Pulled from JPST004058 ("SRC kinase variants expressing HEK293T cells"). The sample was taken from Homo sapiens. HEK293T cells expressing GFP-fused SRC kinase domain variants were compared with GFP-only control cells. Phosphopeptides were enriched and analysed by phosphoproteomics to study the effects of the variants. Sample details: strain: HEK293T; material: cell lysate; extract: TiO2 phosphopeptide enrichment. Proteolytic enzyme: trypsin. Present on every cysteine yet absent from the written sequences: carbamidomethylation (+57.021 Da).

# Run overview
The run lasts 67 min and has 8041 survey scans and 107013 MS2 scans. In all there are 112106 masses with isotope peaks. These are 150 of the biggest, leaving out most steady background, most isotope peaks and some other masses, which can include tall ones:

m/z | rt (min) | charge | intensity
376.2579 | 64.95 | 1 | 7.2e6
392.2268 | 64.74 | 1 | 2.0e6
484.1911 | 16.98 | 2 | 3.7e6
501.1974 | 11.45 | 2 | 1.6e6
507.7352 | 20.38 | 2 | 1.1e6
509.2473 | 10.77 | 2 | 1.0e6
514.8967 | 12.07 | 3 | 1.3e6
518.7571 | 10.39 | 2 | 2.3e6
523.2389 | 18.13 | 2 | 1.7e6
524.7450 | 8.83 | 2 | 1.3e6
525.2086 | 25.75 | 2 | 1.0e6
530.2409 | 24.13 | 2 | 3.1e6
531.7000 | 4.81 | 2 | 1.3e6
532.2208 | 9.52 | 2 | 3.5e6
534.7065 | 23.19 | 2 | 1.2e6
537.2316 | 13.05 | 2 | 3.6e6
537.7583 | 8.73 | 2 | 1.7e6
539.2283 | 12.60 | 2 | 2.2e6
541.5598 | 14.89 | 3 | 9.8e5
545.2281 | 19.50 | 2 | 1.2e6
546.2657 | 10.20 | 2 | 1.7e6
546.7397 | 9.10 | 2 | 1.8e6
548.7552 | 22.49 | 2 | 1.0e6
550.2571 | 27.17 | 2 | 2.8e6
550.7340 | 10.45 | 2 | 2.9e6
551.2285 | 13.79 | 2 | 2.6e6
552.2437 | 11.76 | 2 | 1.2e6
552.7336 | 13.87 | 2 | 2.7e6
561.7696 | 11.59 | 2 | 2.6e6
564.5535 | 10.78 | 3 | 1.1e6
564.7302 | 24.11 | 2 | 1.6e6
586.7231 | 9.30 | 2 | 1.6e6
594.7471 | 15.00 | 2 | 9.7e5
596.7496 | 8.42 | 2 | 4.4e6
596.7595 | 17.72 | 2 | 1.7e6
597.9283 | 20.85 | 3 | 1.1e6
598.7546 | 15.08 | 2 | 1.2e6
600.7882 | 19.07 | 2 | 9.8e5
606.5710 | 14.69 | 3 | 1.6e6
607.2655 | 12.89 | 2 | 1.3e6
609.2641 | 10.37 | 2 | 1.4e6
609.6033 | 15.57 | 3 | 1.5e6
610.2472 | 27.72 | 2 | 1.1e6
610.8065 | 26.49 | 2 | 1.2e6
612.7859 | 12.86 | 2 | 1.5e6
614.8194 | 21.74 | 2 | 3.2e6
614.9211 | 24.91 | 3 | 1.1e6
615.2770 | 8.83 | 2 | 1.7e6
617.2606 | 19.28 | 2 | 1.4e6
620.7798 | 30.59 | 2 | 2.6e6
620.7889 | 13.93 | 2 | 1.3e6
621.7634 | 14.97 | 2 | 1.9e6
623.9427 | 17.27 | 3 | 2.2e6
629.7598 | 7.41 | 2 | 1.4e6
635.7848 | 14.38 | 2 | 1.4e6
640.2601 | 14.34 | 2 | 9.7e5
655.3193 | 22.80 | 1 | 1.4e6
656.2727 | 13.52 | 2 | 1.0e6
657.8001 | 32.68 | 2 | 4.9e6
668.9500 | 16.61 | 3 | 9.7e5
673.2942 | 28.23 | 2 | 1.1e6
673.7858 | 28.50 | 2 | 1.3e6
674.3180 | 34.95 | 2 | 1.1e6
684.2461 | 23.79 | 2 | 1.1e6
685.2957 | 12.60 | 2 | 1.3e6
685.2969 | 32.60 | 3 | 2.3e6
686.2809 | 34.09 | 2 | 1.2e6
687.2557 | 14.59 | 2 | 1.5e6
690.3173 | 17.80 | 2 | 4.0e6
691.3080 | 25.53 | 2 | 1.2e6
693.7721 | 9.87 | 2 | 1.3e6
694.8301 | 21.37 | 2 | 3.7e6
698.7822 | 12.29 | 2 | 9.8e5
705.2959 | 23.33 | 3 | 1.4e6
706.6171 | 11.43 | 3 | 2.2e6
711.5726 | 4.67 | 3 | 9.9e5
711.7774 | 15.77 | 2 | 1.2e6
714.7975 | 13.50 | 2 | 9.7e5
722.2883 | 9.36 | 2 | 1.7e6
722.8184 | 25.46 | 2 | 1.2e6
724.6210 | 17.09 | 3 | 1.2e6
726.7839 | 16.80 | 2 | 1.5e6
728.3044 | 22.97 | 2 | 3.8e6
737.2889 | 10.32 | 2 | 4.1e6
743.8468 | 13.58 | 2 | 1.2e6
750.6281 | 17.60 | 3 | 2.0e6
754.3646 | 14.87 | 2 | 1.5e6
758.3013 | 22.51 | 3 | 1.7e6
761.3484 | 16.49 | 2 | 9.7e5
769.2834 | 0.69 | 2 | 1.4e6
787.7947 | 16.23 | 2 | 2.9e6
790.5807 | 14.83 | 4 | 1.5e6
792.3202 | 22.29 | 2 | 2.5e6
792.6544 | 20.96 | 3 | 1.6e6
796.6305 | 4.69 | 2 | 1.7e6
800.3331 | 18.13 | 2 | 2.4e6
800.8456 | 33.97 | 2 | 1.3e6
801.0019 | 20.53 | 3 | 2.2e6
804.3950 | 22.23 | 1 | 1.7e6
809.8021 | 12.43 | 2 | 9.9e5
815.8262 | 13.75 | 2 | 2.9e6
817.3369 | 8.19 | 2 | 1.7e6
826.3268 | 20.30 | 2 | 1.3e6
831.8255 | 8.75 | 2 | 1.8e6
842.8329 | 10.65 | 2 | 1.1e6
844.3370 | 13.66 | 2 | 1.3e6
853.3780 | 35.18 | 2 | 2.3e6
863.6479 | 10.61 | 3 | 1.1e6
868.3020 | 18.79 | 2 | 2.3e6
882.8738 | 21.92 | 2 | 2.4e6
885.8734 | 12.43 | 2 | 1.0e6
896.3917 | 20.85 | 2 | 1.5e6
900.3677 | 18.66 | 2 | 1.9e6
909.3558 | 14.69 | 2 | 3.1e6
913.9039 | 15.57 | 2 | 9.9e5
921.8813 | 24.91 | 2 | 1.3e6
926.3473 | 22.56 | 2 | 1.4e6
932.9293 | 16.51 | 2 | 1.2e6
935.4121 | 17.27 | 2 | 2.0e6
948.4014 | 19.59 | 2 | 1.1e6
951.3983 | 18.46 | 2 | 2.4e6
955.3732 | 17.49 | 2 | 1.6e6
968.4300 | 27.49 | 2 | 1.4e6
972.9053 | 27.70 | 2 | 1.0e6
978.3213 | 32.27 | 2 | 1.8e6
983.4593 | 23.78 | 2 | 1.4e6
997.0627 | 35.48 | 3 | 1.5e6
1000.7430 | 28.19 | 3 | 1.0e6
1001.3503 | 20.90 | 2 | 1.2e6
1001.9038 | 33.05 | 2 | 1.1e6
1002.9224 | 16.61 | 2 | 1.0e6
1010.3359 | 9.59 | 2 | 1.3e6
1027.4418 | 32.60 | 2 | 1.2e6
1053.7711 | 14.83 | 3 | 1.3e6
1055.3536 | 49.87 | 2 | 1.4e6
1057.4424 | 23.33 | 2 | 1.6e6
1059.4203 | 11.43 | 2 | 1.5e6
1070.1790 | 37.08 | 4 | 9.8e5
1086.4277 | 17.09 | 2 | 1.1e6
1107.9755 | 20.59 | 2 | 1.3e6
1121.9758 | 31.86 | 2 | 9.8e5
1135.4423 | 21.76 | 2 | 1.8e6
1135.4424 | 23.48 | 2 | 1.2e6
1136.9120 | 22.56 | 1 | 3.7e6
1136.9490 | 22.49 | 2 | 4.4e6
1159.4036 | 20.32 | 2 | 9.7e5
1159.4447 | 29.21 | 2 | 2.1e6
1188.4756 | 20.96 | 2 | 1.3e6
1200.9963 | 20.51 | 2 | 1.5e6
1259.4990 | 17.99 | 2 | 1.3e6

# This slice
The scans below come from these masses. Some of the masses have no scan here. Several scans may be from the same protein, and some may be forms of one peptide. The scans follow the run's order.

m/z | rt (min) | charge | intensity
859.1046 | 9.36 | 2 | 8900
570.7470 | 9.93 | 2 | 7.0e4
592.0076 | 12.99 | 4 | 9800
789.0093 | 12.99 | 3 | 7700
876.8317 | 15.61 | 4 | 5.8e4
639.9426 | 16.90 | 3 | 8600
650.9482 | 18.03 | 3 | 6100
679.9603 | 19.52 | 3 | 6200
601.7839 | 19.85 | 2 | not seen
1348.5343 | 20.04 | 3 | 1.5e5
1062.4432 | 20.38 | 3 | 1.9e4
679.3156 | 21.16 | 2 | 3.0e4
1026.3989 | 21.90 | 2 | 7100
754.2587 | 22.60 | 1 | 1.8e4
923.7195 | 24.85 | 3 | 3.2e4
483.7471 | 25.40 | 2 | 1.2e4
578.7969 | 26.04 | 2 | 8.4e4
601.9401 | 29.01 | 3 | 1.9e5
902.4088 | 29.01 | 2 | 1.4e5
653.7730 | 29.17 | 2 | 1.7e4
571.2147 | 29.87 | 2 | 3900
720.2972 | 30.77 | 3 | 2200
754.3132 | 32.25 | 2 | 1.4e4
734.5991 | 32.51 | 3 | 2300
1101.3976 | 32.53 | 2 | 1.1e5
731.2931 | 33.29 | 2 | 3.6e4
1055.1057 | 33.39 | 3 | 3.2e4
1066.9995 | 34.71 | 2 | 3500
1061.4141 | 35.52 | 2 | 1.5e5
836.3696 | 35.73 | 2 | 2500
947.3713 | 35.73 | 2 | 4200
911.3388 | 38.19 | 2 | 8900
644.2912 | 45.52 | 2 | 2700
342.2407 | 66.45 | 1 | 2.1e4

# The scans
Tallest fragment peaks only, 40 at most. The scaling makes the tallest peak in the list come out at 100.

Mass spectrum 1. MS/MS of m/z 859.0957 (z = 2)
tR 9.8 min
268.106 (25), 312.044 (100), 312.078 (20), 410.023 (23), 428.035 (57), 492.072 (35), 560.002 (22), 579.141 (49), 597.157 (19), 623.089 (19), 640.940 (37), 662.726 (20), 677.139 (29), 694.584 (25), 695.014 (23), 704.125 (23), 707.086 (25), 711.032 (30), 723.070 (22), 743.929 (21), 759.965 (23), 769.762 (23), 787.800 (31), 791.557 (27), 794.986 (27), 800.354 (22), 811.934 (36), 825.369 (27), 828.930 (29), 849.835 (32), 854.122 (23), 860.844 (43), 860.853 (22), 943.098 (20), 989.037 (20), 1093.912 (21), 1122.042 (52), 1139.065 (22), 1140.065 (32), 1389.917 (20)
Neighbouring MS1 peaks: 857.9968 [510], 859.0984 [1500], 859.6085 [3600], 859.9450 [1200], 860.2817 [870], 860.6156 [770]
Leading candidate: unassigned

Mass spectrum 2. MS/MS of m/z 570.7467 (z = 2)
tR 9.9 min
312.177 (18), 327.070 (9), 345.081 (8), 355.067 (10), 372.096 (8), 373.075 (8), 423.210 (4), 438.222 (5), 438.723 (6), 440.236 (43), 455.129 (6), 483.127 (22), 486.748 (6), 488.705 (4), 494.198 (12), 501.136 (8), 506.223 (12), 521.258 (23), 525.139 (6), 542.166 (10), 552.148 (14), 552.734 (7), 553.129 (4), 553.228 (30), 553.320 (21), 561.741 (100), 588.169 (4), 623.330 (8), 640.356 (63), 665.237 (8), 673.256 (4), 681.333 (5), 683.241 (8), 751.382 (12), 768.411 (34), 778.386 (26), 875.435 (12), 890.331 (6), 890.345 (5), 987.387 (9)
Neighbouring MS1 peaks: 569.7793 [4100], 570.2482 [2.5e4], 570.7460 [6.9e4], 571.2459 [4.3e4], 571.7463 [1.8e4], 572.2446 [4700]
Leading candidate: EY(+79.97)QSLQHR
Match probability: 0.99
Next best: nothing close
Protein: REST corepressor 3 (RCOR3, Q9P2K3)
Annotation: 312.177 -> y2 +HR, 440.236 -> y3 +Q, 553.320 -> y4 +L, 640.356 -> y5 +S, 768.411 -> y6 +Q, 506.223 -> y7^2 +Y(+79.97), 373.075 -> b2 +EY(+79.97), 501.136 -> b3 +Q, 588.169 -> b4 +S, 423.210 -> y3-NH3, 623.330 -> y5-NH3, 751.382 -> y6-NH3, 355.067 -> b2-H2O, 483.127 -> b3-H2O, 683.241 -> b5-H2O, 345.081 -> a2, 561.741 -> precursor-H2O^2, 372.096 -> int(Y(+79.97)Q)

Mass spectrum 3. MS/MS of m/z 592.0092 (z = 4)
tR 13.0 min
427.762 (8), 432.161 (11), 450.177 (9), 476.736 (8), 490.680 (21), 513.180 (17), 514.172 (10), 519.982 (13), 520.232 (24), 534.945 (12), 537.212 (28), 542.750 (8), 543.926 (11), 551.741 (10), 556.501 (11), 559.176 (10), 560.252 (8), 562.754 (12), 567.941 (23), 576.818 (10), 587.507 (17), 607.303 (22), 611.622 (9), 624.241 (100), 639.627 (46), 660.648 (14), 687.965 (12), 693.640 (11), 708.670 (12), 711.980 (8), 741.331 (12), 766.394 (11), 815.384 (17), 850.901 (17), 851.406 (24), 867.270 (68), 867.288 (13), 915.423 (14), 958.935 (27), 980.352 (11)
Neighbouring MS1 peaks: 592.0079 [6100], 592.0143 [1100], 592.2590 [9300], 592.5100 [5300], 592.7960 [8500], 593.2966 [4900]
Leading candidate: GSSGCSEAGGAGHEEGRAS(+79.97)PLRR
Match probability: 0.90
Next best: nothing close
Protein: (E3-independent) E2 ubiquitin-conjugating enzyme (UBE2O, Q9C0C9)
Annotation: 815.384 -> y15^2, 543.926 -> y15^3, 850.901 -> y16^2 +A, 915.423 -> y17^2 +E, 958.935 -> y18^2 +S, 639.627 -> y18^3, 711.980 -> y20^3 +GC, 576.818 -> y10-H3PO4^2, 766.394 -> y15-H3PO4^2, 587.507 -> precursor-H2O^4, 851.406 -> y16^2 13C

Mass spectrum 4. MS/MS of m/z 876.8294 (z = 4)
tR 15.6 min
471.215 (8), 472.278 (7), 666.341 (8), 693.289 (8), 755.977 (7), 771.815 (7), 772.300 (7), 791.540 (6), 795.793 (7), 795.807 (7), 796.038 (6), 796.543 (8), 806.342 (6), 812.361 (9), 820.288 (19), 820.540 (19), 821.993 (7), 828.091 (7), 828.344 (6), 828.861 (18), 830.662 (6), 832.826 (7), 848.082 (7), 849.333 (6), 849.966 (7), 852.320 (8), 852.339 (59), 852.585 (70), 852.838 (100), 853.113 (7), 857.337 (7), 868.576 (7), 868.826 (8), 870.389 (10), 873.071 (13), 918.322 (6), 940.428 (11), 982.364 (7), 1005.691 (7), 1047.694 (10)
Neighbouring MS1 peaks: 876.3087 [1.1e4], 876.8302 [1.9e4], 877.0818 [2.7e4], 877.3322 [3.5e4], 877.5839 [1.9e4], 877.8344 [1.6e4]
Leading candidate: LIHGEDS(+79.97)DSEGEEEGRGSSGCS(+79.97)EAGGAGHEEGR
Match probability: 0.10
Next best: LIHGEDS(+79.97)DSEGEEEGRGSS(+79.97)GCSEAGGAGHEEGR 0.10; LIHGEDS(+79.97)DSEGEEEGRGS(+79.97)SGCSEAGGAGHEEGR 0.10; LIHGEDSDS(+79.97)EGEEEGRGSSGCS(+79.97)EAGGAGHEEGR 0.05; something unlisted 0.65
Protein: (E3-independent) E2 ubiquitin-conjugating enzyme (UBE2O, Q9C0C9), if the peptide is right
Annotation for the leading candidate: 812.361 -> y8, 940.428 -> y10 +AG, 1047.694 -> y30^3, 820.288 -> y31^4 +H, 1005.691 -> b29^3, 852.339 -> precursor-H3PO4^4, 820.540 -> y31^4 13C, 852.585 -> precursor-H3PO4^4 13C, 852.838 -> precursor-H3PO4^4 13C2

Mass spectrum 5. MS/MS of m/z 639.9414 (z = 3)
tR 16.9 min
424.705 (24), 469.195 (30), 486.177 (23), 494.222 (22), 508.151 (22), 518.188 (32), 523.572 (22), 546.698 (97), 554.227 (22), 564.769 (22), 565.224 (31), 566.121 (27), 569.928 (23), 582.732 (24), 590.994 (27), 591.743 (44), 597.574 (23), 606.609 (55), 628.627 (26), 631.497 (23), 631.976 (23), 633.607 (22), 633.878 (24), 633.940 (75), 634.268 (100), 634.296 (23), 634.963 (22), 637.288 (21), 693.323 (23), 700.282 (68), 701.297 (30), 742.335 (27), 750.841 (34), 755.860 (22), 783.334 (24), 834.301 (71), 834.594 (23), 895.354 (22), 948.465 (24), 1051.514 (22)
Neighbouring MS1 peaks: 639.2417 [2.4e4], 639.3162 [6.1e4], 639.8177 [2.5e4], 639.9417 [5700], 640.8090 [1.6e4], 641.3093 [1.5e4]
Leading candidate: KPSTSGQNFHSDVDY(+79.97)R
Match probability: 0.90
Next best: nothing close
Protein: OTU domain-containing protein 4 (OTUD4, Q01804)
Annotation: 834.301 -> y6, 486.177 -> y7^2 +H, 895.354 -> y15^2, 693.323 -> b13^2, 750.841 -> b14^2 +D, 700.282 -> y11-H2O^2, 742.335 -> b14-NH3^2, 633.940 -> precursor-H2O^3, 634.268 -> precursor-NH3^3

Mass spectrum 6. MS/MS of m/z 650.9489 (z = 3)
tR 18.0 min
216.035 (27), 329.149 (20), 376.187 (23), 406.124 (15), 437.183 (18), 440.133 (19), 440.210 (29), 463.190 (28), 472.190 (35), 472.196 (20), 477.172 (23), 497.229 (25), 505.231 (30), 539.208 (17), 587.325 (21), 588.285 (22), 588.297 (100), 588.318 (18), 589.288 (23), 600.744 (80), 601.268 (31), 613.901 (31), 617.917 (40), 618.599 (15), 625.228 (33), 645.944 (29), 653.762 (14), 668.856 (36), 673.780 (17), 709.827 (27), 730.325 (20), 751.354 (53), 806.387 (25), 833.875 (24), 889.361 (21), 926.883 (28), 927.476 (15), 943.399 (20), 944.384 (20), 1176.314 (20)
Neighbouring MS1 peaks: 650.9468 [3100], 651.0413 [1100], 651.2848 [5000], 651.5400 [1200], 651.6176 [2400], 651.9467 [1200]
Leading candidate: VY(+79.97)SHPAHAEQYPGGMAR
Match probability: 0.40
Next best: VYS(+79.97)HPAHAEQYPGGMAR 0.05; something unlisted 0.55
Protein: Forkhead box protein C1 (FOXC1, Q12948), if the peptide is right
Annotation for the leading candidate: 588.297 -> y6, 751.354 -> y7 +Y, 376.187 -> y7^2, 440.210 -> y8^2 +Q, 943.399 -> b8, 472.196 -> b8^2, 600.744 -> b10^2 +EQ, 463.190 -> b8-H2O^2, 329.149 -> int(AEQ)

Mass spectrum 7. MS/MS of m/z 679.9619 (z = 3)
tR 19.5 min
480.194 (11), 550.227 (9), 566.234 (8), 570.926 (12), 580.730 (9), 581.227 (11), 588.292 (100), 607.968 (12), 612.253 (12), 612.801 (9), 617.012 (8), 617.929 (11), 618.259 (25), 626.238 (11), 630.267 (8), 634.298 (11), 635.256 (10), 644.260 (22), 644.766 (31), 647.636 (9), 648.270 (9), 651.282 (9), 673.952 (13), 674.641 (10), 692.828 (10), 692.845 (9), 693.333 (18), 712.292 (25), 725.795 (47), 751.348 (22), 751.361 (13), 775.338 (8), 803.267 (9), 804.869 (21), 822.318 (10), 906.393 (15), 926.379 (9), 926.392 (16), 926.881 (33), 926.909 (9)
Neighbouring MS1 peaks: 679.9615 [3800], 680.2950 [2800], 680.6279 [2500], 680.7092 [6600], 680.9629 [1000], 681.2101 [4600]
Leading candidate: SVY(+79.97)SHPAHAEQYPGGMAR
Match probability: 0.90
Next best: nothing close
Protein: Forkhead box protein C1 (FOXC1, Q12948)
Annotation: 588.292 -> y6, 751.361 -> y7 +Y, 692.828 -> y13^2, 804.869 -> y15^2 +SH, 926.379 -> y16^2 +Y(+79.97), 617.929 -> y16^3, 822.318 -> b7, 480.194 -> b8^2 +H, 644.260 -> b11^2 +AEQ, 725.795 -> b12^2 +Y, 635.256 -> b11-H2O^2, 673.952 -> precursor-H2O^3, 634.298 -> int(PAHAEQ), 644.766 -> b11^2 13C

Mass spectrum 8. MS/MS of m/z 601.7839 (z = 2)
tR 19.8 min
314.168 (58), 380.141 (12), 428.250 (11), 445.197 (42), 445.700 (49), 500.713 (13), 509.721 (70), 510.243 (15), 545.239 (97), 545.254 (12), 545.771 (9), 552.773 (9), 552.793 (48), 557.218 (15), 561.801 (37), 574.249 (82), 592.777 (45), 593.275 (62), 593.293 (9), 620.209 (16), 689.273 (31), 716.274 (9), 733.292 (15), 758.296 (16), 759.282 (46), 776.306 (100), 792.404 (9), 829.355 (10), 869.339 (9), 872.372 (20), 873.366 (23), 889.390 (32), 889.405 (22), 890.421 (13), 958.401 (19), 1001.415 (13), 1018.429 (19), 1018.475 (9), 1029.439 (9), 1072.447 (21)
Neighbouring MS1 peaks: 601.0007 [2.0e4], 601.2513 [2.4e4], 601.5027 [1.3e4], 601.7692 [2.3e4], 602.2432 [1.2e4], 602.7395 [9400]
Leading candidate: LAELSDY(+79.97)RR
Match probability: 0.99
Next best: nothing close
Protein: RNA-binding protein 14 (RBM14, Q96PK6)
Annotation: 574.249 -> y3 +Y(+79.97)RR, 689.273 -> y4 +D, 776.306 -> y5 +S, 889.390 -> y6 +L, 445.197 -> y6^2, 1018.429 -> y7 +E, 509.721 -> y7^2, 545.239 -> y8^2 +A, 314.168 -> b3 +LAE, 557.218 -> y3-NH3, 758.296 -> y5-H2O, 759.282 -> y5-NH3, 380.141 -> y5-NH3^2, 872.372 -> y6-NH3, 1001.415 -> y7-NH3, 500.713 -> y7-H2O^2, 1072.447 -> y8-NH3, 552.793 -> precursor-H3PO4^2, 592.777 -> precursor-H2O^2, 593.275 -> precursor-NH3^2

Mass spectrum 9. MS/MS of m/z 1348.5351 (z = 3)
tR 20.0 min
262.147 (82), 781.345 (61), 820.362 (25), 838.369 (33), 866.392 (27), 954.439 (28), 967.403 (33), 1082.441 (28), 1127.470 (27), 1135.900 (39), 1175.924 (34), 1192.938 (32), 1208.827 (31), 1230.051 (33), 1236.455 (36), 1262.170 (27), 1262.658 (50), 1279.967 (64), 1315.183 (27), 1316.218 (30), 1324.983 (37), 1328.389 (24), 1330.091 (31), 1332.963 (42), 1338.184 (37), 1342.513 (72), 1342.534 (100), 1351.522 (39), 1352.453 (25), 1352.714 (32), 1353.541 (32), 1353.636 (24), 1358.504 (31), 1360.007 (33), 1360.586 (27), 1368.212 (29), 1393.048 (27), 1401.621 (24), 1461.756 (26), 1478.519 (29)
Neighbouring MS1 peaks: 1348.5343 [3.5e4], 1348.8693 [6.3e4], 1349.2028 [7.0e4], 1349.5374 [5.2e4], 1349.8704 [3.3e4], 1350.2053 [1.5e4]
Leading candidate: LHSAEQDADDEAADDTDDTSSVTSSASSTTS(+79.97)SQSGSGTSR
Match probability: 0.20
Next best: LHSAEQDADDEAADDTDDTSSVTSSASSTT(+79.97)SSQSGSGTSR 0.10; LHSAEQDADDEAADDTDDTSSVTSSASST(+79.97)TSSQSGSGTSR 0.05; LHSAEQDADDEAADDTDDTSSVTSSASSTTSSQS(+79.97)GSGTSR 0.05; something unlisted 0.60
Protein: (E3-independent) E2 ubiquitin-conjugating enzyme (UBE2O, Q9C0C9), if the peptide is right
Annotation for the leading candidate: 262.147 -> y2 +SR, 866.392 -> y9, 781.345 -> b7, 967.403 -> b9 +AD, 1082.441 -> b10 +D, 1353.541 -> b13 +EAA, 1279.967 -> y26-NH3^2, 1342.534 -> precursor-H2O^3

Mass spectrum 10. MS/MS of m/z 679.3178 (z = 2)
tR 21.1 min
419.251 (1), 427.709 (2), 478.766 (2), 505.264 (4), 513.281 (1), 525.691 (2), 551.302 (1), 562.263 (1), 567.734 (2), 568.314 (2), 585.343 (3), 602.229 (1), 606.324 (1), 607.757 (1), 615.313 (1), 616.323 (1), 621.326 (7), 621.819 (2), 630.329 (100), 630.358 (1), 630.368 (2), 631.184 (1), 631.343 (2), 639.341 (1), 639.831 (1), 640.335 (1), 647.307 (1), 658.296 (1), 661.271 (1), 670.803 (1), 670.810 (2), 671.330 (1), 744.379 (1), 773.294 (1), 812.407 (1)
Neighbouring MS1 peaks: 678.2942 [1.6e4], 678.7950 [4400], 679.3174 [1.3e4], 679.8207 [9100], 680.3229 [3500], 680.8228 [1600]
Leading candidate: SFS(+79.97)SQRPVVDR
Match probability: 0.75
Next best: SFSS(+79.97)QRPVVDR 0.05; something unlisted 0.20
Protein: Protein PRRC2B (PRRC2B, Q5JSZ5)
Annotation for the leading candidate: 585.343 -> y5, 478.766 -> y8^2 +SQR, 562.263 -> y9^2 +S(+79.97), 773.294 -> b6, 568.314 -> y5-NH3, 513.281 -> y9-H3PO4^2, 630.329 -> precursor-H3PO4^2, 670.803 -> precursor-NH3^2

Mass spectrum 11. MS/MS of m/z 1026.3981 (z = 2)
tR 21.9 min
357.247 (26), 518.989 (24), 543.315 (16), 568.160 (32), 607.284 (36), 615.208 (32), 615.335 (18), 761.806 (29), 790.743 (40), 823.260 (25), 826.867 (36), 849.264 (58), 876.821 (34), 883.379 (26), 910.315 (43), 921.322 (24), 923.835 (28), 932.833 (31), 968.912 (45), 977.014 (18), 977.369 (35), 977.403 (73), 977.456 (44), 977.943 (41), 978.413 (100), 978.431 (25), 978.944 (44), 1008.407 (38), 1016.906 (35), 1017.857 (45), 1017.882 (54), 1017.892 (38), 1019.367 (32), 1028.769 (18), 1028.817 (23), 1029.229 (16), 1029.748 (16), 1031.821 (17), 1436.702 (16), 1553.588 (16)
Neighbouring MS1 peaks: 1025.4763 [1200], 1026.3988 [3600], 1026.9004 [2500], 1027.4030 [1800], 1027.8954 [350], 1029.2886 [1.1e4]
Leading candidate: VASETHS(+79.97)EGS(+79.97)EYEELPK
Match probability: 0.20
Next best: VASETHS(+79.97)EGSEY(+79.97)EELPK 0.10; VASET(+79.97)HSEGS(+79.97)EYEELPK 0.05; VASET(+79.97)HS(+79.97)EGSEYEELPK 0.05; something unlisted 0.60
Protein: Protein PRRC2B (PRRC2B, Q5JSZ5), if the peptide is right
Annotation for the leading candidate: 357.247 -> y3 +LPK, 615.335 -> y5 +EE, 921.322 -> b8, 932.833 -> y15-NH3^2, 607.284 -> b6-H2O, 977.403 -> precursor-H3PO4^2, 1017.882 -> precursor-NH3^2

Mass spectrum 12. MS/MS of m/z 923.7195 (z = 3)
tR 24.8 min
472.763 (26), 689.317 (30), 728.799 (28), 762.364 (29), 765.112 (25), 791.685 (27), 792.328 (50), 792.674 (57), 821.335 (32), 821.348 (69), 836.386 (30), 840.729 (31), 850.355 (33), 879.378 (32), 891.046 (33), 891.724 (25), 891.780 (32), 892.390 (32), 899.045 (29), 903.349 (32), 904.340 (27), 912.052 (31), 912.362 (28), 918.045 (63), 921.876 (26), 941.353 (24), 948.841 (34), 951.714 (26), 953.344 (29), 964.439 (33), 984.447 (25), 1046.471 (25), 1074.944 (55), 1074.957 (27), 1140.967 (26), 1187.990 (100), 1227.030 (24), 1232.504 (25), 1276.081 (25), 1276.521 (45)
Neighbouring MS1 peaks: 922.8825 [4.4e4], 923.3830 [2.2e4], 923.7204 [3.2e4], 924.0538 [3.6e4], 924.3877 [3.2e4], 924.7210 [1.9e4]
Leading candidate: GYSSPEPDIQDSSGS(+79.97)EAQS(+79.97)VKPSTR
Match probability: 0.10
Next best: GYSSPEPDIQDS(+79.97)SGSEAQS(+79.97)VKPSTR 0.10; GYSSPEPDIQDSSGSEAQS(+79.97)VKPS(+79.97)TR 0.10; GYSSPEPDIQDSS(+79.97)GSEAQS(+79.97)VKPSTR 0.10; something unlisted 0.60
Protein: Oxysterol-binding protein-related protein 8 (OSBPL8, Q9BZF1), if the peptide is right
Annotation for the leading candidate: 912.362 -> y16^2, 1074.944 -> y19^2 +PDI, 1187.990 -> y21^2 +PE, 821.348 -> y22^3 +S, 850.355 -> y23^3 +S, 1276.521 -> b12, 903.349 -> y16-H2O^2, 891.046 -> precursor-H3PO4^3, 918.045 -> precursor-NH3^3

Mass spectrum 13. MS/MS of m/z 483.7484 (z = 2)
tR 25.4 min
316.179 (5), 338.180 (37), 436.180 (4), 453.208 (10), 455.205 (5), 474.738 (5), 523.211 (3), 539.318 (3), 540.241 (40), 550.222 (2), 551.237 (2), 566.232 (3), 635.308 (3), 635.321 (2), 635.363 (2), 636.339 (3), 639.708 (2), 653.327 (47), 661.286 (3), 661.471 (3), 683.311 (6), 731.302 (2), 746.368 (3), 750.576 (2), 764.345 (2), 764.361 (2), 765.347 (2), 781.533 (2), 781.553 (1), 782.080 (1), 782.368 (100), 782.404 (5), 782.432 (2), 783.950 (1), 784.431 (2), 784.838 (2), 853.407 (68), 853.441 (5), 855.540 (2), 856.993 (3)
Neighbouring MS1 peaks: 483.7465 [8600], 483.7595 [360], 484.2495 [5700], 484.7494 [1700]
Relative to scan 8, the neutral mass is about 236.07 Da lighter. Moved by the same mass: scan 8's y3 to 338.180 (y2 here), y4 to 453.208 (y3 here), y5 to 540.241 (y4 here), y6 to 653.327 (y5 here), y7 to 782.368 (y6 here).
Leading candidate: LAELSDYR
Match probability: 0.99
Next best: nothing close
Protein: RNA-binding protein 14 (RBM14, Q96PK6)
Annotation: 338.180 -> y2 +YR, 453.208 -> y3 +D, 540.241 -> y4 +S, 653.327 -> y5 +L, 782.368 -> y6 +E, 853.407 -> y7 +A, 436.180 -> y3-NH3, 523.211 -> y4-NH3, 635.321 -> y5-H2O, 764.361 -> y6-H2O, 765.347 -> y6-NH3, 474.738 -> precursor-H2O^2

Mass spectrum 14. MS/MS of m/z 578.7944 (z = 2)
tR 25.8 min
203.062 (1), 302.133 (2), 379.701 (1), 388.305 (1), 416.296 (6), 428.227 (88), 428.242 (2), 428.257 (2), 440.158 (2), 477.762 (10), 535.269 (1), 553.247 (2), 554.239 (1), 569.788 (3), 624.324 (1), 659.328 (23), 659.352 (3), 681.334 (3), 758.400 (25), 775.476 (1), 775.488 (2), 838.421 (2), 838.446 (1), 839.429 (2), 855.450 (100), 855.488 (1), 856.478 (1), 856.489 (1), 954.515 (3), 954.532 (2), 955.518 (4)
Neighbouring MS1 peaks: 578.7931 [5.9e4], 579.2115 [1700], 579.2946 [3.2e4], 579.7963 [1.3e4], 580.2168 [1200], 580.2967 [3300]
Leading candidate: SDVPVY(+79.97)LKR
Match probability: 0.99
Next best: nothing close
Protein: Centrosomal protein of 170 kDa (CEP170, Q5SW79)
Annotation: 416.296 -> y3 +LKR, 659.328 -> y4 +Y(+79.97), 758.400 -> y5 +V, 379.701 -> y5^2, 855.450 -> y6 +P, 428.227 -> y6^2, 954.515 -> y7 +V, 477.762 -> y7^2, 535.269 -> y8^2 +D, 302.133 -> b3 +SDV, 838.421 -> y6-NH3, 569.788 -> precursor-H2O^2, 440.158 -> int(PVY(+79.97)), 681.334 -> int(PVY(+79.97)LK), 955.518 -> y7 13C

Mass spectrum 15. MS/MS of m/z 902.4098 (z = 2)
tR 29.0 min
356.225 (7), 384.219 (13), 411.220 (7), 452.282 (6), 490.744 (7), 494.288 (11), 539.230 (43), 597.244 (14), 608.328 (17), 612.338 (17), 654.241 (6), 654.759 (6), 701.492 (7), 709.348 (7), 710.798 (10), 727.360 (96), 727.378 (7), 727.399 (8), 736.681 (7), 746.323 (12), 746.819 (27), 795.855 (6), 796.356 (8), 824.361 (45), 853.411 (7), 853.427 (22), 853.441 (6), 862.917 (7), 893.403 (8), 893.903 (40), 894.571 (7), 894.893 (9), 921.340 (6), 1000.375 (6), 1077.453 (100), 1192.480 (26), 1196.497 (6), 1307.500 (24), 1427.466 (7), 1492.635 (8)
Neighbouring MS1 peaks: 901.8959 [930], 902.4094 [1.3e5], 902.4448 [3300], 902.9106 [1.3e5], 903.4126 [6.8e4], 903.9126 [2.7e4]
Leading candidate: GVGVALDDPY(+79.97)ENYRR
Match probability: 0.98
Next best: nothing close
Protein: Calcium homeostasis endoplasmic reticulum protein (CHERP, Q8IWX8)
Annotation: 494.288 -> y3 +YRR, 608.328 -> y4 +N, 1077.453 -> y7 +PY(+79.97)E, 539.230 -> y7^2, 1192.480 -> y8 +D, 1307.500 -> y9 +D, 710.798 -> y10^2 +L, 746.323 -> y11^2 +A, 795.855 -> y12^2 +V, 824.361 -> y13^2 +G, 384.219 -> b5, 612.338 -> b7 +LD, 727.360 -> b8 +D, 1196.497 -> b11 +PY(+79.97)E, 709.348 -> b8-H2O, 853.411 -> precursor-H3PO4^2, 893.403 -> precursor-H2O^2, 893.903 -> precursor-NH3^2, 796.356 -> y12^2 13C

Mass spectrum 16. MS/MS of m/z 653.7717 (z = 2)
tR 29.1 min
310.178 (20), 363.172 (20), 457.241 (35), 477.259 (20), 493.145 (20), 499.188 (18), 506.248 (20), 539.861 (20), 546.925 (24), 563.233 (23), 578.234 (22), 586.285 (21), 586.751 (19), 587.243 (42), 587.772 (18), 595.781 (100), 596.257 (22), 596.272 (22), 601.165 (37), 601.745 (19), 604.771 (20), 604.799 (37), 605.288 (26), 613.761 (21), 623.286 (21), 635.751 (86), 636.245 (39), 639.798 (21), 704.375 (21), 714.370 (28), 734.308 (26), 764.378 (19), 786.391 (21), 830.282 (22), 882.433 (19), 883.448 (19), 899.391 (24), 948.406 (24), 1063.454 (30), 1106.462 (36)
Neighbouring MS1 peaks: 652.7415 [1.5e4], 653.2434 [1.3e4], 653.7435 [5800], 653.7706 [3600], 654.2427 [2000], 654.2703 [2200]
Leading candidate: EAGS(+79.97)PAQEFKY
Match probability: 0.99
Next best: nothing close
Protein: Protein PRRC2B (PRRC2B, Q5JSZ5)
Annotation: 310.178 -> y2 +KY, 457.241 -> y3 +F, 586.285 -> y4 +E, 882.433 -> y7 +PAQ, 1106.462 -> y9 +GS(+79.97), 563.233 -> b10^2, 623.286 -> b7-H3PO4, 899.391 -> b9-H3PO4, 604.771 -> precursor-H3PO4^2

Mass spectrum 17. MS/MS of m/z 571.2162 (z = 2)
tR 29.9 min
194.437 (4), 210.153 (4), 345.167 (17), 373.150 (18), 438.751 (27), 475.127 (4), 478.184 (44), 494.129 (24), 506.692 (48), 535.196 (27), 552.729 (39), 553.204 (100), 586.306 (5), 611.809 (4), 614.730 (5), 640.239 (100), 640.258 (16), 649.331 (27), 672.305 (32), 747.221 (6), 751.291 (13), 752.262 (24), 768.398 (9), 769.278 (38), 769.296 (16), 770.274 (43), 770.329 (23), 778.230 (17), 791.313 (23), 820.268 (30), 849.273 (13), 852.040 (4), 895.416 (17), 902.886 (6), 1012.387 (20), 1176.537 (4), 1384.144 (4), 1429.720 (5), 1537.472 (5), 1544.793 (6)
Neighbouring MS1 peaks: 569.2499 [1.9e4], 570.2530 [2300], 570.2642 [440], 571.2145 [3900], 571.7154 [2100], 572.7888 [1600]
Leading candidate: (+42.01)-SGWESYY(+79.97)K
Match probability: 0.60
Next best: (+42.01)-SGWESY(+79.97)YK 0.40
Protein: X-ray repair cross-complementing protein 6 (XRCC6, P12956)
Annotation for the leading candidate: 553.204 -> y3 +YY(+79.97)K, 640.239 -> y4 +S, 769.278 -> y5 +E, 478.184 -> y6^2 +W, 1012.387 -> y7 +G, 506.692 -> y7^2, 373.150 -> b3 +(+42.01)-SGW, 535.196 -> y3-H2O, 752.262 -> y5-NH3, 494.129 -> int(SYY(+79.97))

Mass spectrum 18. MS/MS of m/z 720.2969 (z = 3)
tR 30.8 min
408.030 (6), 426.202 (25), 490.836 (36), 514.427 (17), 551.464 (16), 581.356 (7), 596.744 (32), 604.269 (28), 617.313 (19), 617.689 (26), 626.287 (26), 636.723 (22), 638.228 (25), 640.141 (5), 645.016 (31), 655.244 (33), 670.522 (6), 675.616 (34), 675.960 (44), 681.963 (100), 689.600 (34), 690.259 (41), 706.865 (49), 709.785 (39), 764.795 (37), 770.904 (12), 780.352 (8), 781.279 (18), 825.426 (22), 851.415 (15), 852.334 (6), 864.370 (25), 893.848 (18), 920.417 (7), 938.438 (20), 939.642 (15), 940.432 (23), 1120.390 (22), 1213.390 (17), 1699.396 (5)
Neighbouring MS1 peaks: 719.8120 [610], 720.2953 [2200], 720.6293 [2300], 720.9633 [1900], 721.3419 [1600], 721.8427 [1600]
Leading candidate: RFPTDYASTSEDEFGS(+79.97)NR
Match probability: 0.55
Next best: RFPTDYASTS(+79.97)EDEFGSNR 0.30; something unlisted 0.15
Protein: Centrosomal protein of 170 kDa (CEP170, Q5SW79)
Annotation for the leading candidate: 1120.390 -> y9, 690.259 -> y12^2 +AST, 617.313 -> b5, 780.352 -> b6 +Y, 851.415 -> b7 +A, 426.202 -> b7^2, 938.438 -> b8 +S, 920.417 -> b8-H2O

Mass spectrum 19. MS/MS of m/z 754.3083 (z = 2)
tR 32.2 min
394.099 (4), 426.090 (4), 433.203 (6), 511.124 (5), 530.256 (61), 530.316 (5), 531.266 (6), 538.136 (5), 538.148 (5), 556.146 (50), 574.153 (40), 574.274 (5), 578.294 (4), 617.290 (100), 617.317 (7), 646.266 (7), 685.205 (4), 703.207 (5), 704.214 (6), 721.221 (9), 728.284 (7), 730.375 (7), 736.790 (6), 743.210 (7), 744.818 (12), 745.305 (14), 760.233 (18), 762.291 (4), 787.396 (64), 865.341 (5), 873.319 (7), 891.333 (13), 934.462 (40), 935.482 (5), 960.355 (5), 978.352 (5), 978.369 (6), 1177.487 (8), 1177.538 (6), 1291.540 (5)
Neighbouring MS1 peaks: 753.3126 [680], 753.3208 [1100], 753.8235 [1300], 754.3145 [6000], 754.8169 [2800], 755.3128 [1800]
Leading candidate: ESNY(+79.97)FGLSPEER
Match probability: 0.99
Next best: nothing close
Protein: OTU domain-containing protein 4 (OTUD4, Q01804)
Annotation: 433.203 -> y3 +EER, 530.256 -> y4 +P, 617.290 -> y5 +S, 730.375 -> y6 +L, 787.396 -> y7 +G, 934.462 -> y8 +F, 1177.487 -> y9 +Y(+79.97), 1291.540 -> y10 +N, 646.266 -> y10^2, 574.153 -> b4, 721.221 -> b5 +F, 891.333 -> b7 +GL, 978.369 -> b8 +S, 556.146 -> b4-H2O, 703.207 -> b5-H2O, 760.233 -> b6-H2O, 873.319 -> b7-H2O, 960.355 -> b8-H2O, 745.305 -> precursor-H2O^2

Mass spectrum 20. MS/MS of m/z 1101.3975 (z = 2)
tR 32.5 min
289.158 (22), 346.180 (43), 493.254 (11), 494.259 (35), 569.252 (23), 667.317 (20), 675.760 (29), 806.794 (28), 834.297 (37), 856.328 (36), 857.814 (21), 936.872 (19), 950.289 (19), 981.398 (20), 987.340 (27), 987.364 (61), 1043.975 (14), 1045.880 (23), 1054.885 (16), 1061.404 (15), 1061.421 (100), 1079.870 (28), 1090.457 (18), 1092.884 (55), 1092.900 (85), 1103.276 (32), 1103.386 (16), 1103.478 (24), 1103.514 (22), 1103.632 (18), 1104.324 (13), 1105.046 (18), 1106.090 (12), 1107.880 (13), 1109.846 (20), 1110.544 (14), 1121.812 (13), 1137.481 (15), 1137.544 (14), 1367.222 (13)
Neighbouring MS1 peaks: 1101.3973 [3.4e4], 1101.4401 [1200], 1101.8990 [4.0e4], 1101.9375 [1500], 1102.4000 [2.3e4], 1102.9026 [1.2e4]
Leading candidate: (+42.01)-ADFDTY(+79.97)DDRAY(+79.97)SSFGGGR
Match probability: 0.98
Next best: nothing close
Protein: Eukaryotic translation initiation factor 4H (EIF4H, Q15056)
Annotation: 289.158 -> y3 +GGR, 346.180 -> y4 +G, 493.254 -> y5 +F, 667.317 -> y7 +SS, 981.398 -> y9 +AY(+79.97), 1137.481 -> y10 +R, 569.252 -> y10^2, 856.328 -> y14^2, 987.364 -> y16^2 +FD, 950.289 -> b7, 675.760 -> y12-NH3^2, 1092.884 -> precursor-NH3^2

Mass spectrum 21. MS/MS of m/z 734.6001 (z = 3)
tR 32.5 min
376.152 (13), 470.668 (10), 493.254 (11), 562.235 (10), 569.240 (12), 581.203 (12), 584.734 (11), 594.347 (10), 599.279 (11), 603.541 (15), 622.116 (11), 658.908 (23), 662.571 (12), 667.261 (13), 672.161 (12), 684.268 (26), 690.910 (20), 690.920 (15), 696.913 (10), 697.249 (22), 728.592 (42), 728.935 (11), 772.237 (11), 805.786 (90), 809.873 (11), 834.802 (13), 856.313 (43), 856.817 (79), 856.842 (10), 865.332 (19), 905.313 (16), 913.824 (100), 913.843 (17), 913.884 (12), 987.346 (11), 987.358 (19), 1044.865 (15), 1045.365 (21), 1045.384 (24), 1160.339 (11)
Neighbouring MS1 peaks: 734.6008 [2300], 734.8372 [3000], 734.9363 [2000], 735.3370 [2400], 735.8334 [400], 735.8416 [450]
Same neutral mass as scan 20, at another charge and at about the same time. Recurring here: that scan's y5, y10^2, y14^2 and y16^2.
Leading candidate: (+42.01)-ADFDTY(+79.97)DDRAY(+79.97)SSFGGGR
Match probability: 0.90
Next best: nothing close
Protein: Eukaryotic translation initiation factor 4H (EIF4H, Q15056)
Annotation: 493.254 -> y5, 569.240 -> y10^2, 684.268 -> y12^2 +DD, 805.786 -> y13^2 +Y(+79.97), 856.313 -> y14^2 +T, 913.824 -> y15^2 +D, 987.358 -> y16^2 +F, 1044.865 -> y17^2 +D, 696.913 -> y17^3, 376.152 -> b3 +(+42.01)-ADF, 905.313 -> y15-NH3^2, 728.592 -> precursor-H2O^3, 728.935 -> precursor-NH3^3, 697.249 -> y17^3 13C, 856.817 -> y14^2 13C, 1045.365 -> y17^2 13C

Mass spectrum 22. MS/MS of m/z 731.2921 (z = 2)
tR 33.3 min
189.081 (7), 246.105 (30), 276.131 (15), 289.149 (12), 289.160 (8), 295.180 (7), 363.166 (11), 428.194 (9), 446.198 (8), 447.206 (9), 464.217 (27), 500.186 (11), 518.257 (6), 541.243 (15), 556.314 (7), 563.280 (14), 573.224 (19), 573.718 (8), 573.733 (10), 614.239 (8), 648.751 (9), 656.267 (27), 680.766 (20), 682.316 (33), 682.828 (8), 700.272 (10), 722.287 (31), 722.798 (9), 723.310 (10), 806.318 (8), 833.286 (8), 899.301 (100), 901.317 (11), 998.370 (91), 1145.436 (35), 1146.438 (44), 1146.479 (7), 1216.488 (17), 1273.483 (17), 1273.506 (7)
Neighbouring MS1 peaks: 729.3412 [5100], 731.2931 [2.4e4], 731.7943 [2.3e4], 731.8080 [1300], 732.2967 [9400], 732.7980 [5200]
Leading candidate: TSGAFVY(+79.97)DCSKF
Match probability: 0.99
Next best: nothing close
Protein: Forkhead box protein C1 (FOXC1, Q12948)
Annotation: 541.243 -> y4, 656.267 -> y5 +D, 899.301 -> y6 +Y(+79.97), 998.370 -> y7 +V, 1145.436 -> y8 +F, 573.224 -> y8^2, 1216.488 -> y9 +A, 1273.506 -> y10 +G, 680.766 -> y11^2 +S, 246.105 -> b3 +TSG, 464.217 -> b5 +AF, 563.280 -> b6 +V, 806.318 -> b7 +Y(+79.97), 648.751 -> b11^2, 446.198 -> b5-H2O, 682.316 -> precursor-H3PO4^2, 722.287 -> precursor-H2O^2, 363.166 -> int(SGAF), 1146.438 -> y8 13C

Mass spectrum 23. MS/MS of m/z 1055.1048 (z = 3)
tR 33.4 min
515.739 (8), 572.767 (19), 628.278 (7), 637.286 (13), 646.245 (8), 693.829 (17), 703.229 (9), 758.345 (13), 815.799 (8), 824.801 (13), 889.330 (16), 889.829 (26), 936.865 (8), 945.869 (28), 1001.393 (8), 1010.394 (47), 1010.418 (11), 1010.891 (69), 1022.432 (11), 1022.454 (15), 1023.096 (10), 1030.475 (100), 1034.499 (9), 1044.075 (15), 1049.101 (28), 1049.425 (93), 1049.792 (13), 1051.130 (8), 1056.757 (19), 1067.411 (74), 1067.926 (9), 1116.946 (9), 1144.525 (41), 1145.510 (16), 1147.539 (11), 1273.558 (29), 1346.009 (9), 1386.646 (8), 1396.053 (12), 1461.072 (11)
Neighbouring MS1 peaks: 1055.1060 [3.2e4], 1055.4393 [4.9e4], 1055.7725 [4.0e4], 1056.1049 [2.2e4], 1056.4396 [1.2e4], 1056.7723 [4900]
Leading candidate: DNDDDQSDKGTY(+79.97)TIELENPNSEEVEAR
Match probability: 0.55
Next best: something unlisted 0.45
Protein: Centrosomal protein of 170 kDa (CEP170, Q5SW79), if the peptide is right
Annotation: 1030.475 -> y9, 515.739 -> y9^2, 1144.525 -> y10 +N, 572.767 -> y10^2, 1273.558 -> y11 +E, 637.286 -> y11^2, 1386.646 -> y12 +L, 693.829 -> y12^2, 758.345 -> y13^2 +E, 703.229 -> b6, 824.801 -> b14^2, 889.330 -> b15^2 +E, 945.869 -> b16^2 +L, 1010.394 -> b17^2 +E, 1067.411 -> b18^2 +N, 628.278 -> y11-H2O^2, 815.799 -> b14-H2O^2, 936.865 -> b16-H2O^2, 1001.393 -> b17-H2O^2, 1022.432 -> precursor-H3PO4^3, 1049.101 -> precursor-H2O^3, 1049.425 -> precursor-NH3^3, 889.829 -> b15^2 13C, 1010.891 -> b17^2 13C

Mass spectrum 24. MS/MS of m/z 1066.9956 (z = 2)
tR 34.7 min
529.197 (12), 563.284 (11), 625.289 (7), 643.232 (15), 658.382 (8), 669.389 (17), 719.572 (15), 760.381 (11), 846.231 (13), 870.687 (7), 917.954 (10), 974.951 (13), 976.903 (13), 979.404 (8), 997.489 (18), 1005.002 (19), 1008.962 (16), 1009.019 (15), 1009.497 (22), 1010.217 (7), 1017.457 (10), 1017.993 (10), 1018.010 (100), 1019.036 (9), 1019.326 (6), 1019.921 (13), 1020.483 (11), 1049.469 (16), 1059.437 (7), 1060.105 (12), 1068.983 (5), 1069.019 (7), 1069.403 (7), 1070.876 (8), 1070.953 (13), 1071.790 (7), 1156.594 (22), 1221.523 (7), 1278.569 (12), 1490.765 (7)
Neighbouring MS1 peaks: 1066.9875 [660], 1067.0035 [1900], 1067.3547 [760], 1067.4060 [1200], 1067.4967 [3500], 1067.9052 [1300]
Leading candidate: IALLEEENSRPHTNETS(+79.97)L
Match probability: 0.80
Next best: IALLEEENSRPHTNET(+79.97)SL 0.05; something unlisted 0.15
Protein: Colorectal mutant cancer protein (MCC, P23508)
Annotation for the leading candidate: 529.197 -> y4, 643.232 -> y5 +N, 1221.523 -> y10, 974.951 -> y16^2, 669.389 -> b6, 1490.765 -> b13, 917.954 -> b16^2 +NET, 1018.010 -> precursor-H3PO4^2

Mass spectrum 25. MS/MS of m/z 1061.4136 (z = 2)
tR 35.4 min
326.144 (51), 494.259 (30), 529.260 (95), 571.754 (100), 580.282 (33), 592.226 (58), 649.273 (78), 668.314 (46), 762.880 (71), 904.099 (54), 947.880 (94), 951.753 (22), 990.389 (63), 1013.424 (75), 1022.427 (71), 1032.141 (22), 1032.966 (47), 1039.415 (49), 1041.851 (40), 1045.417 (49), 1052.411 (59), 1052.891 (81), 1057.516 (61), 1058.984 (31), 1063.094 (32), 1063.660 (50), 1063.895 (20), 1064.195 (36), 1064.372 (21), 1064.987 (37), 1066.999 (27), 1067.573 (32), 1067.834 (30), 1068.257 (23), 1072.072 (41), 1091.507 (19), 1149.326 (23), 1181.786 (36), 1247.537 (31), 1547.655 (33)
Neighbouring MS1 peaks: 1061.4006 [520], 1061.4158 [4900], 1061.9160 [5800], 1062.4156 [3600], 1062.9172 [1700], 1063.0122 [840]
Leading candidate: (+42.01)-ADFDTY(+79.97)DDRAYSSFGGGR
Match probability: 0.50
Next best: (+42.01)-ADFDT(+79.97)YDDRAYSSFGGGR 0.05; something unlisted 0.45
Protein: Eukaryotic translation initiation factor 4H (EIF4H, Q15056), if the peptide is right
Annotation for the leading candidate: 580.282 -> y6, 1057.516 -> y10, 529.260 -> y10^2, 592.226 -> b5, 1052.411 -> precursor-H2O^2, 1052.891 -> precursor-NH3^2

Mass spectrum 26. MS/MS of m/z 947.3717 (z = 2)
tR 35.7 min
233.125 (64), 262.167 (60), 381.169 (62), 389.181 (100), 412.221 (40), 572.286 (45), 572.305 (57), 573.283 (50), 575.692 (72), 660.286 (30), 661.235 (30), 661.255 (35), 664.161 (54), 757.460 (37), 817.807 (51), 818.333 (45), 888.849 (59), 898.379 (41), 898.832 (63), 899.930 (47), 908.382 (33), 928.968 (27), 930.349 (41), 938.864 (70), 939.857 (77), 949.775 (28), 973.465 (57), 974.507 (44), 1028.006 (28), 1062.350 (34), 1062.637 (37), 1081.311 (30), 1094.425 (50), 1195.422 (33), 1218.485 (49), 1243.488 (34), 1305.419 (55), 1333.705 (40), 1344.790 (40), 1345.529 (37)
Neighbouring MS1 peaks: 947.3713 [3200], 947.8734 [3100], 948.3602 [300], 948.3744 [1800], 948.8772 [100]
Leading candidate: PYQCEY(+79.97)CLQYFSR
Match probability: 0.98
Next best: nothing close
Protein: Zinc finger protein 148 (ZNF148, Q9UQR1)
Annotation: 572.286 -> y4, 973.465 -> y7 +CLQ, 1345.529 -> y9 +EY(+79.97), 898.832 -> y12^2 +YQC, 389.181 -> b3 +PYQ, 1081.311 -> b7, 661.235 -> b5-NH3, 1305.419 -> b9-NH3, 233.125 -> a2, 898.379 -> precursor-H3PO4^2, 938.864 -> precursor-NH3^2

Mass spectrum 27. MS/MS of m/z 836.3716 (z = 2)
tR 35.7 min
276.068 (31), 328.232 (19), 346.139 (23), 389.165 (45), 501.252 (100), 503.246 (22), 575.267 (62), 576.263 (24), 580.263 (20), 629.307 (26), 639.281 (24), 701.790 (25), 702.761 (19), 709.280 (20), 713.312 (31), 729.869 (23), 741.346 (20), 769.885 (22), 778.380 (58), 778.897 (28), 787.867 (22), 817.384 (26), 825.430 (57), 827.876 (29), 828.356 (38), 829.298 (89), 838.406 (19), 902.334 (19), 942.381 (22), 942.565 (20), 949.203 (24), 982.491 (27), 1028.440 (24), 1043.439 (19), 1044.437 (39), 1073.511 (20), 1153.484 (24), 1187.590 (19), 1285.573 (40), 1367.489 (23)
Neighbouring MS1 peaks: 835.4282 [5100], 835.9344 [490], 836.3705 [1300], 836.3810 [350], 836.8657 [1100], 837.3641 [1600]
Leading candidate: NCILQTLSS(+79.97)PDSEK
Match probability: 0.85
Next best: NCILQTLS(+79.97)SPDSEK 0.05
Protein: Centrosomal protein kizuna (KIZ, Q2M2Z5)
Annotation for the leading candidate: 575.267 -> y5, 829.298 -> y7 +SS(+79.97), 942.381 -> y8 +L, 1043.439 -> y9 +T, 501.252 -> b4, 629.307 -> b5 +Q, 1073.511 -> y10-H3PO4, 1153.484 -> y10-H2O, 825.430 -> b7-H2O

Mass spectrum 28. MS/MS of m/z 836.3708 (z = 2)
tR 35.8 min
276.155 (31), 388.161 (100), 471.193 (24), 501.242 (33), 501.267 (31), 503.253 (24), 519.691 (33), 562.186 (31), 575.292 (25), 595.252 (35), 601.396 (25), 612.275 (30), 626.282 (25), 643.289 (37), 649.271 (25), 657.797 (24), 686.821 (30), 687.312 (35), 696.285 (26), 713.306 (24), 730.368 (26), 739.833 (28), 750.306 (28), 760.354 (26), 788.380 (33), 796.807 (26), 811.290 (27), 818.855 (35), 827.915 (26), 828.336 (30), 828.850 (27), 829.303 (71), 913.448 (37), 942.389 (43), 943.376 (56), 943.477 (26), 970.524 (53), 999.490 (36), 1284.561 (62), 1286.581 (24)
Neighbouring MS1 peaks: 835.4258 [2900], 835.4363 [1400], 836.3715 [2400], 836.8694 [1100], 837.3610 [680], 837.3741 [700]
Leading candidate: NCILQTLSS(+79.97)PDSEK
Match probability: 0.40
Next best: NCILQTLSSPDS(+79.97)EK 0.40; NCILQTLS(+79.97)SPDSEK 0.10
Protein: Centrosomal protein kizuna (KIZ, Q2M2Z5)
Annotation for the leading candidate: 276.155 -> y2 +EK, 829.303 -> y7, 942.389 -> y8 +L, 1284.561 -> y11 +LQT, 388.161 -> b3 +NCI, 501.242 -> b4 +L, 730.368 -> b6 +QT, 811.290 -> y7-H2O, 612.275 -> b5-NH3, 913.448 -> b8-NH3, 999.490 -> b9-H3PO4

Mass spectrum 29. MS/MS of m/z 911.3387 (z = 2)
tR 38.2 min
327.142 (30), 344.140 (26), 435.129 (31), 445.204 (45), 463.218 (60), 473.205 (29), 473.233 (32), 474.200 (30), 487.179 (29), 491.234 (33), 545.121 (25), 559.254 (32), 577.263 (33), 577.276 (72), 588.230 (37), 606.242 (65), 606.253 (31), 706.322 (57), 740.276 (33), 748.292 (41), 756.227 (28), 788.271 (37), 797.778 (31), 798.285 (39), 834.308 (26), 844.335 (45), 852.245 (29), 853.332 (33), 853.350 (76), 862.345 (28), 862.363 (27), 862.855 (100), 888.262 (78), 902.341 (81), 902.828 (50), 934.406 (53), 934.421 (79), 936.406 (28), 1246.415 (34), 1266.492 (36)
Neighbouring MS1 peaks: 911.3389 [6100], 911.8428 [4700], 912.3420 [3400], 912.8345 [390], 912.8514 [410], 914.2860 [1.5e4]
Leading candidate: EVDFDS(+79.97)DPMEECLR
Match probability: 0.90
Next best: nothing close
Protein: RNA exonuclease 1 homolog (REXO1, Q8N1G1)
Annotation: 577.276 -> y4, 706.322 -> y5 +E, 934.406 -> y7 +PM, 344.140 -> b3 +EVD, 606.242 -> b5 +FD, 888.262 -> b7 +S(+79.97)D, 748.292 -> y12-H3PO4^2, 788.271 -> y12-H2O^2, 473.205 -> b4-H2O, 588.230 -> b5-H2O, 862.345 -> precursor-H3PO4^2, 902.341 -> precursor-H2O^2, 902.828 -> precursor-NH3^2

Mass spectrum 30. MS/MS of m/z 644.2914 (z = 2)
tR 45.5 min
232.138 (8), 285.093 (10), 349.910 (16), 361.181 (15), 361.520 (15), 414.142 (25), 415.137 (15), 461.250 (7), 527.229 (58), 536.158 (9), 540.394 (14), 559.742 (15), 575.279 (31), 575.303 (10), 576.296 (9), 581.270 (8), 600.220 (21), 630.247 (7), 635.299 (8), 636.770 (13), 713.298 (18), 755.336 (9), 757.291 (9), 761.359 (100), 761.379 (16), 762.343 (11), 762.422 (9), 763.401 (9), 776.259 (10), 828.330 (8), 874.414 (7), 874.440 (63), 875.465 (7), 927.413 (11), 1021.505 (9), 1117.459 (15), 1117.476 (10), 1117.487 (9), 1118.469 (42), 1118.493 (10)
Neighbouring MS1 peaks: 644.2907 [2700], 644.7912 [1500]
Leading candidate: GIY(+79.97)LWDVEGR
Match probability: 0.99
Next best: nothing close
Protein: Ornithine aminotransferase, mitochondrial (OAT, P04181)
Annotation: 232.138 -> y2 +GR, 361.181 -> y3 +E, 575.279 -> y5 +DV, 761.359 -> y6 +W, 874.440 -> y7 +L, 1117.476 -> y8 +Y(+79.97), 414.142 -> b3 +GIY(+79.97), 527.229 -> b4 +L, 713.298 -> b5 +W, 828.330 -> b6 +D, 927.413 -> b7 +V, 635.299 -> precursor-H2O^2

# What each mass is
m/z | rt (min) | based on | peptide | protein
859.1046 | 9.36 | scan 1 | unassigned | -
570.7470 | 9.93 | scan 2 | EY(+79.97)QSLQHR | RCOR3
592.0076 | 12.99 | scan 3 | GSSGCSEAGGAGHEEGRAS(+79.97)PLRR | UBE2O
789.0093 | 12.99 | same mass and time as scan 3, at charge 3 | GSSGCSEAGGAGHEEGRAS(+79.97)PLRR | UBE2O
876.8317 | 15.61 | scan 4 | LIHGEDS(+79.97)DSEGEEEGRGSSGCS(+79.97)EAGGAGHEEGR (only a guess) | UBE2O, if the peptide is right
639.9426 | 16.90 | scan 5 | KPSTSGQNFHSDVDY(+79.97)R | OTUD4
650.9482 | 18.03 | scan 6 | VY(+79.97)SHPAHAEQYPGGMAR (only a guess) | FOXC1, if the peptide is right
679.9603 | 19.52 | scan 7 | SVY(+79.97)SHPAHAEQYPGGMAR | FOXC1
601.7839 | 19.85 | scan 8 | LAELSDY(+79.97)RR | RBM14
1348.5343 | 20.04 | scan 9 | LHSAEQDADDEAADDTDDTSSVTSSASSTTS(+79.97)SQSGSGTSR (only a guess) | UBE2O, if the peptide is right
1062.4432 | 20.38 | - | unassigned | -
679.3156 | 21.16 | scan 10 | SFS(+79.97)SQRPVVDR (site uncertain) | PRRC2B
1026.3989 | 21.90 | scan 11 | VASETHS(+79.97)EGS(+79.97)EYEELPK (only a guess) | PRRC2B, if the peptide is right
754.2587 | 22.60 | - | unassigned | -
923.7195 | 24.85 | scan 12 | GYSSPEPDIQDSSGS(+79.97)EAQS(+79.97)VKPSTR (only a guess) | OSBPL8, if the peptide is right
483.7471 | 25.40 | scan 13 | LAELSDYR | RBM14
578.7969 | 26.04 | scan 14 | SDVPVY(+79.97)LKR | CEP170
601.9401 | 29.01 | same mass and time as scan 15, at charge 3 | GVGVALDDPY(+79.97)ENYRR | CHERP
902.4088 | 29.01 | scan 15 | GVGVALDDPY(+79.97)ENYRR | CHERP
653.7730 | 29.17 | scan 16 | EAGS(+79.97)PAQEFKY | PRRC2B
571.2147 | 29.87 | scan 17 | (+42.01)-SGWESYY(+79.97)K (site uncertain) | XRCC6
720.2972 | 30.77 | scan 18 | RFPTDYASTSEDEFGS(+79.97)NR (site uncertain) | CEP170
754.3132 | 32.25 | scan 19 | ESNY(+79.97)FGLSPEER | OTUD4
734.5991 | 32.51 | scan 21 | (+42.01)-ADFDTY(+79.97)DDRAY(+79.97)SSFGGGR | EIF4H
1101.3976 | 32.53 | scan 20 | (+42.01)-ADFDTY(+79.97)DDRAY(+79.97)SSFGGGR | EIF4H
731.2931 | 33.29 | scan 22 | TSGAFVY(+79.97)DCSKF | FOXC1
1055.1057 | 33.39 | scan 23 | DNDDDQSDKGTY(+79.97)TIELENPNSEEVEAR (uncertain) | CEP170, if the peptide is right
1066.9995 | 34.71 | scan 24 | IALLEEENSRPHTNETS(+79.97)L (site uncertain) | MCC
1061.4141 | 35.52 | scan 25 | (+42.01)-ADFDTY(+79.97)DDRAYSSFGGGR (uncertain) | EIF4H, if the peptide is right
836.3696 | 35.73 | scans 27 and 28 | NCILQTLSS(+79.97)PDSEK (site uncertain) | KIZ
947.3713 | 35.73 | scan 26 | PYQCEY(+79.97)CLQYFSR | ZNF148
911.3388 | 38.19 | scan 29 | EVDFDS(+79.97)DPMEECLR | REXO1
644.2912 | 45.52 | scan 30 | GIY(+79.97)LWDVEGR | OAT
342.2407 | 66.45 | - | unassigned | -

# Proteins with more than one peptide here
- Scans 5 and 19: 2 peptides of OTU domain-containing protein 4 (OTUD4, Q01804). These scans cover residues 347-362 and 436-447 of its 1114 residues.
- Scans 7 and 22: 2 peptides of Forkhead box protein C1 (FOXC1, Q12948). These scans cover residues 45-62 and 542-553 of its 553 residues. Scan 6 may belong here too.
- Scans 8 and 13: 2 peptides of RNA-binding protein 14 (RBM14, Q96PK6). These scans cover residues 608-616 of its 669 residues.
- Scans 10 and 16: 2 peptides of Protein PRRC2B (PRRC2B, Q5JSZ5). These scans cover residues 610-620 and 1420-1430 of its 2229 residues. Scan 11 may belong here too.
- Scans 14 and 18: 2 peptides of Centrosomal protein of 170 kDa (CEP170, Q5SW79). These scans cover residues 359-367 and 1232-1249 of its 1584 residues. Scan 23 may belong here too.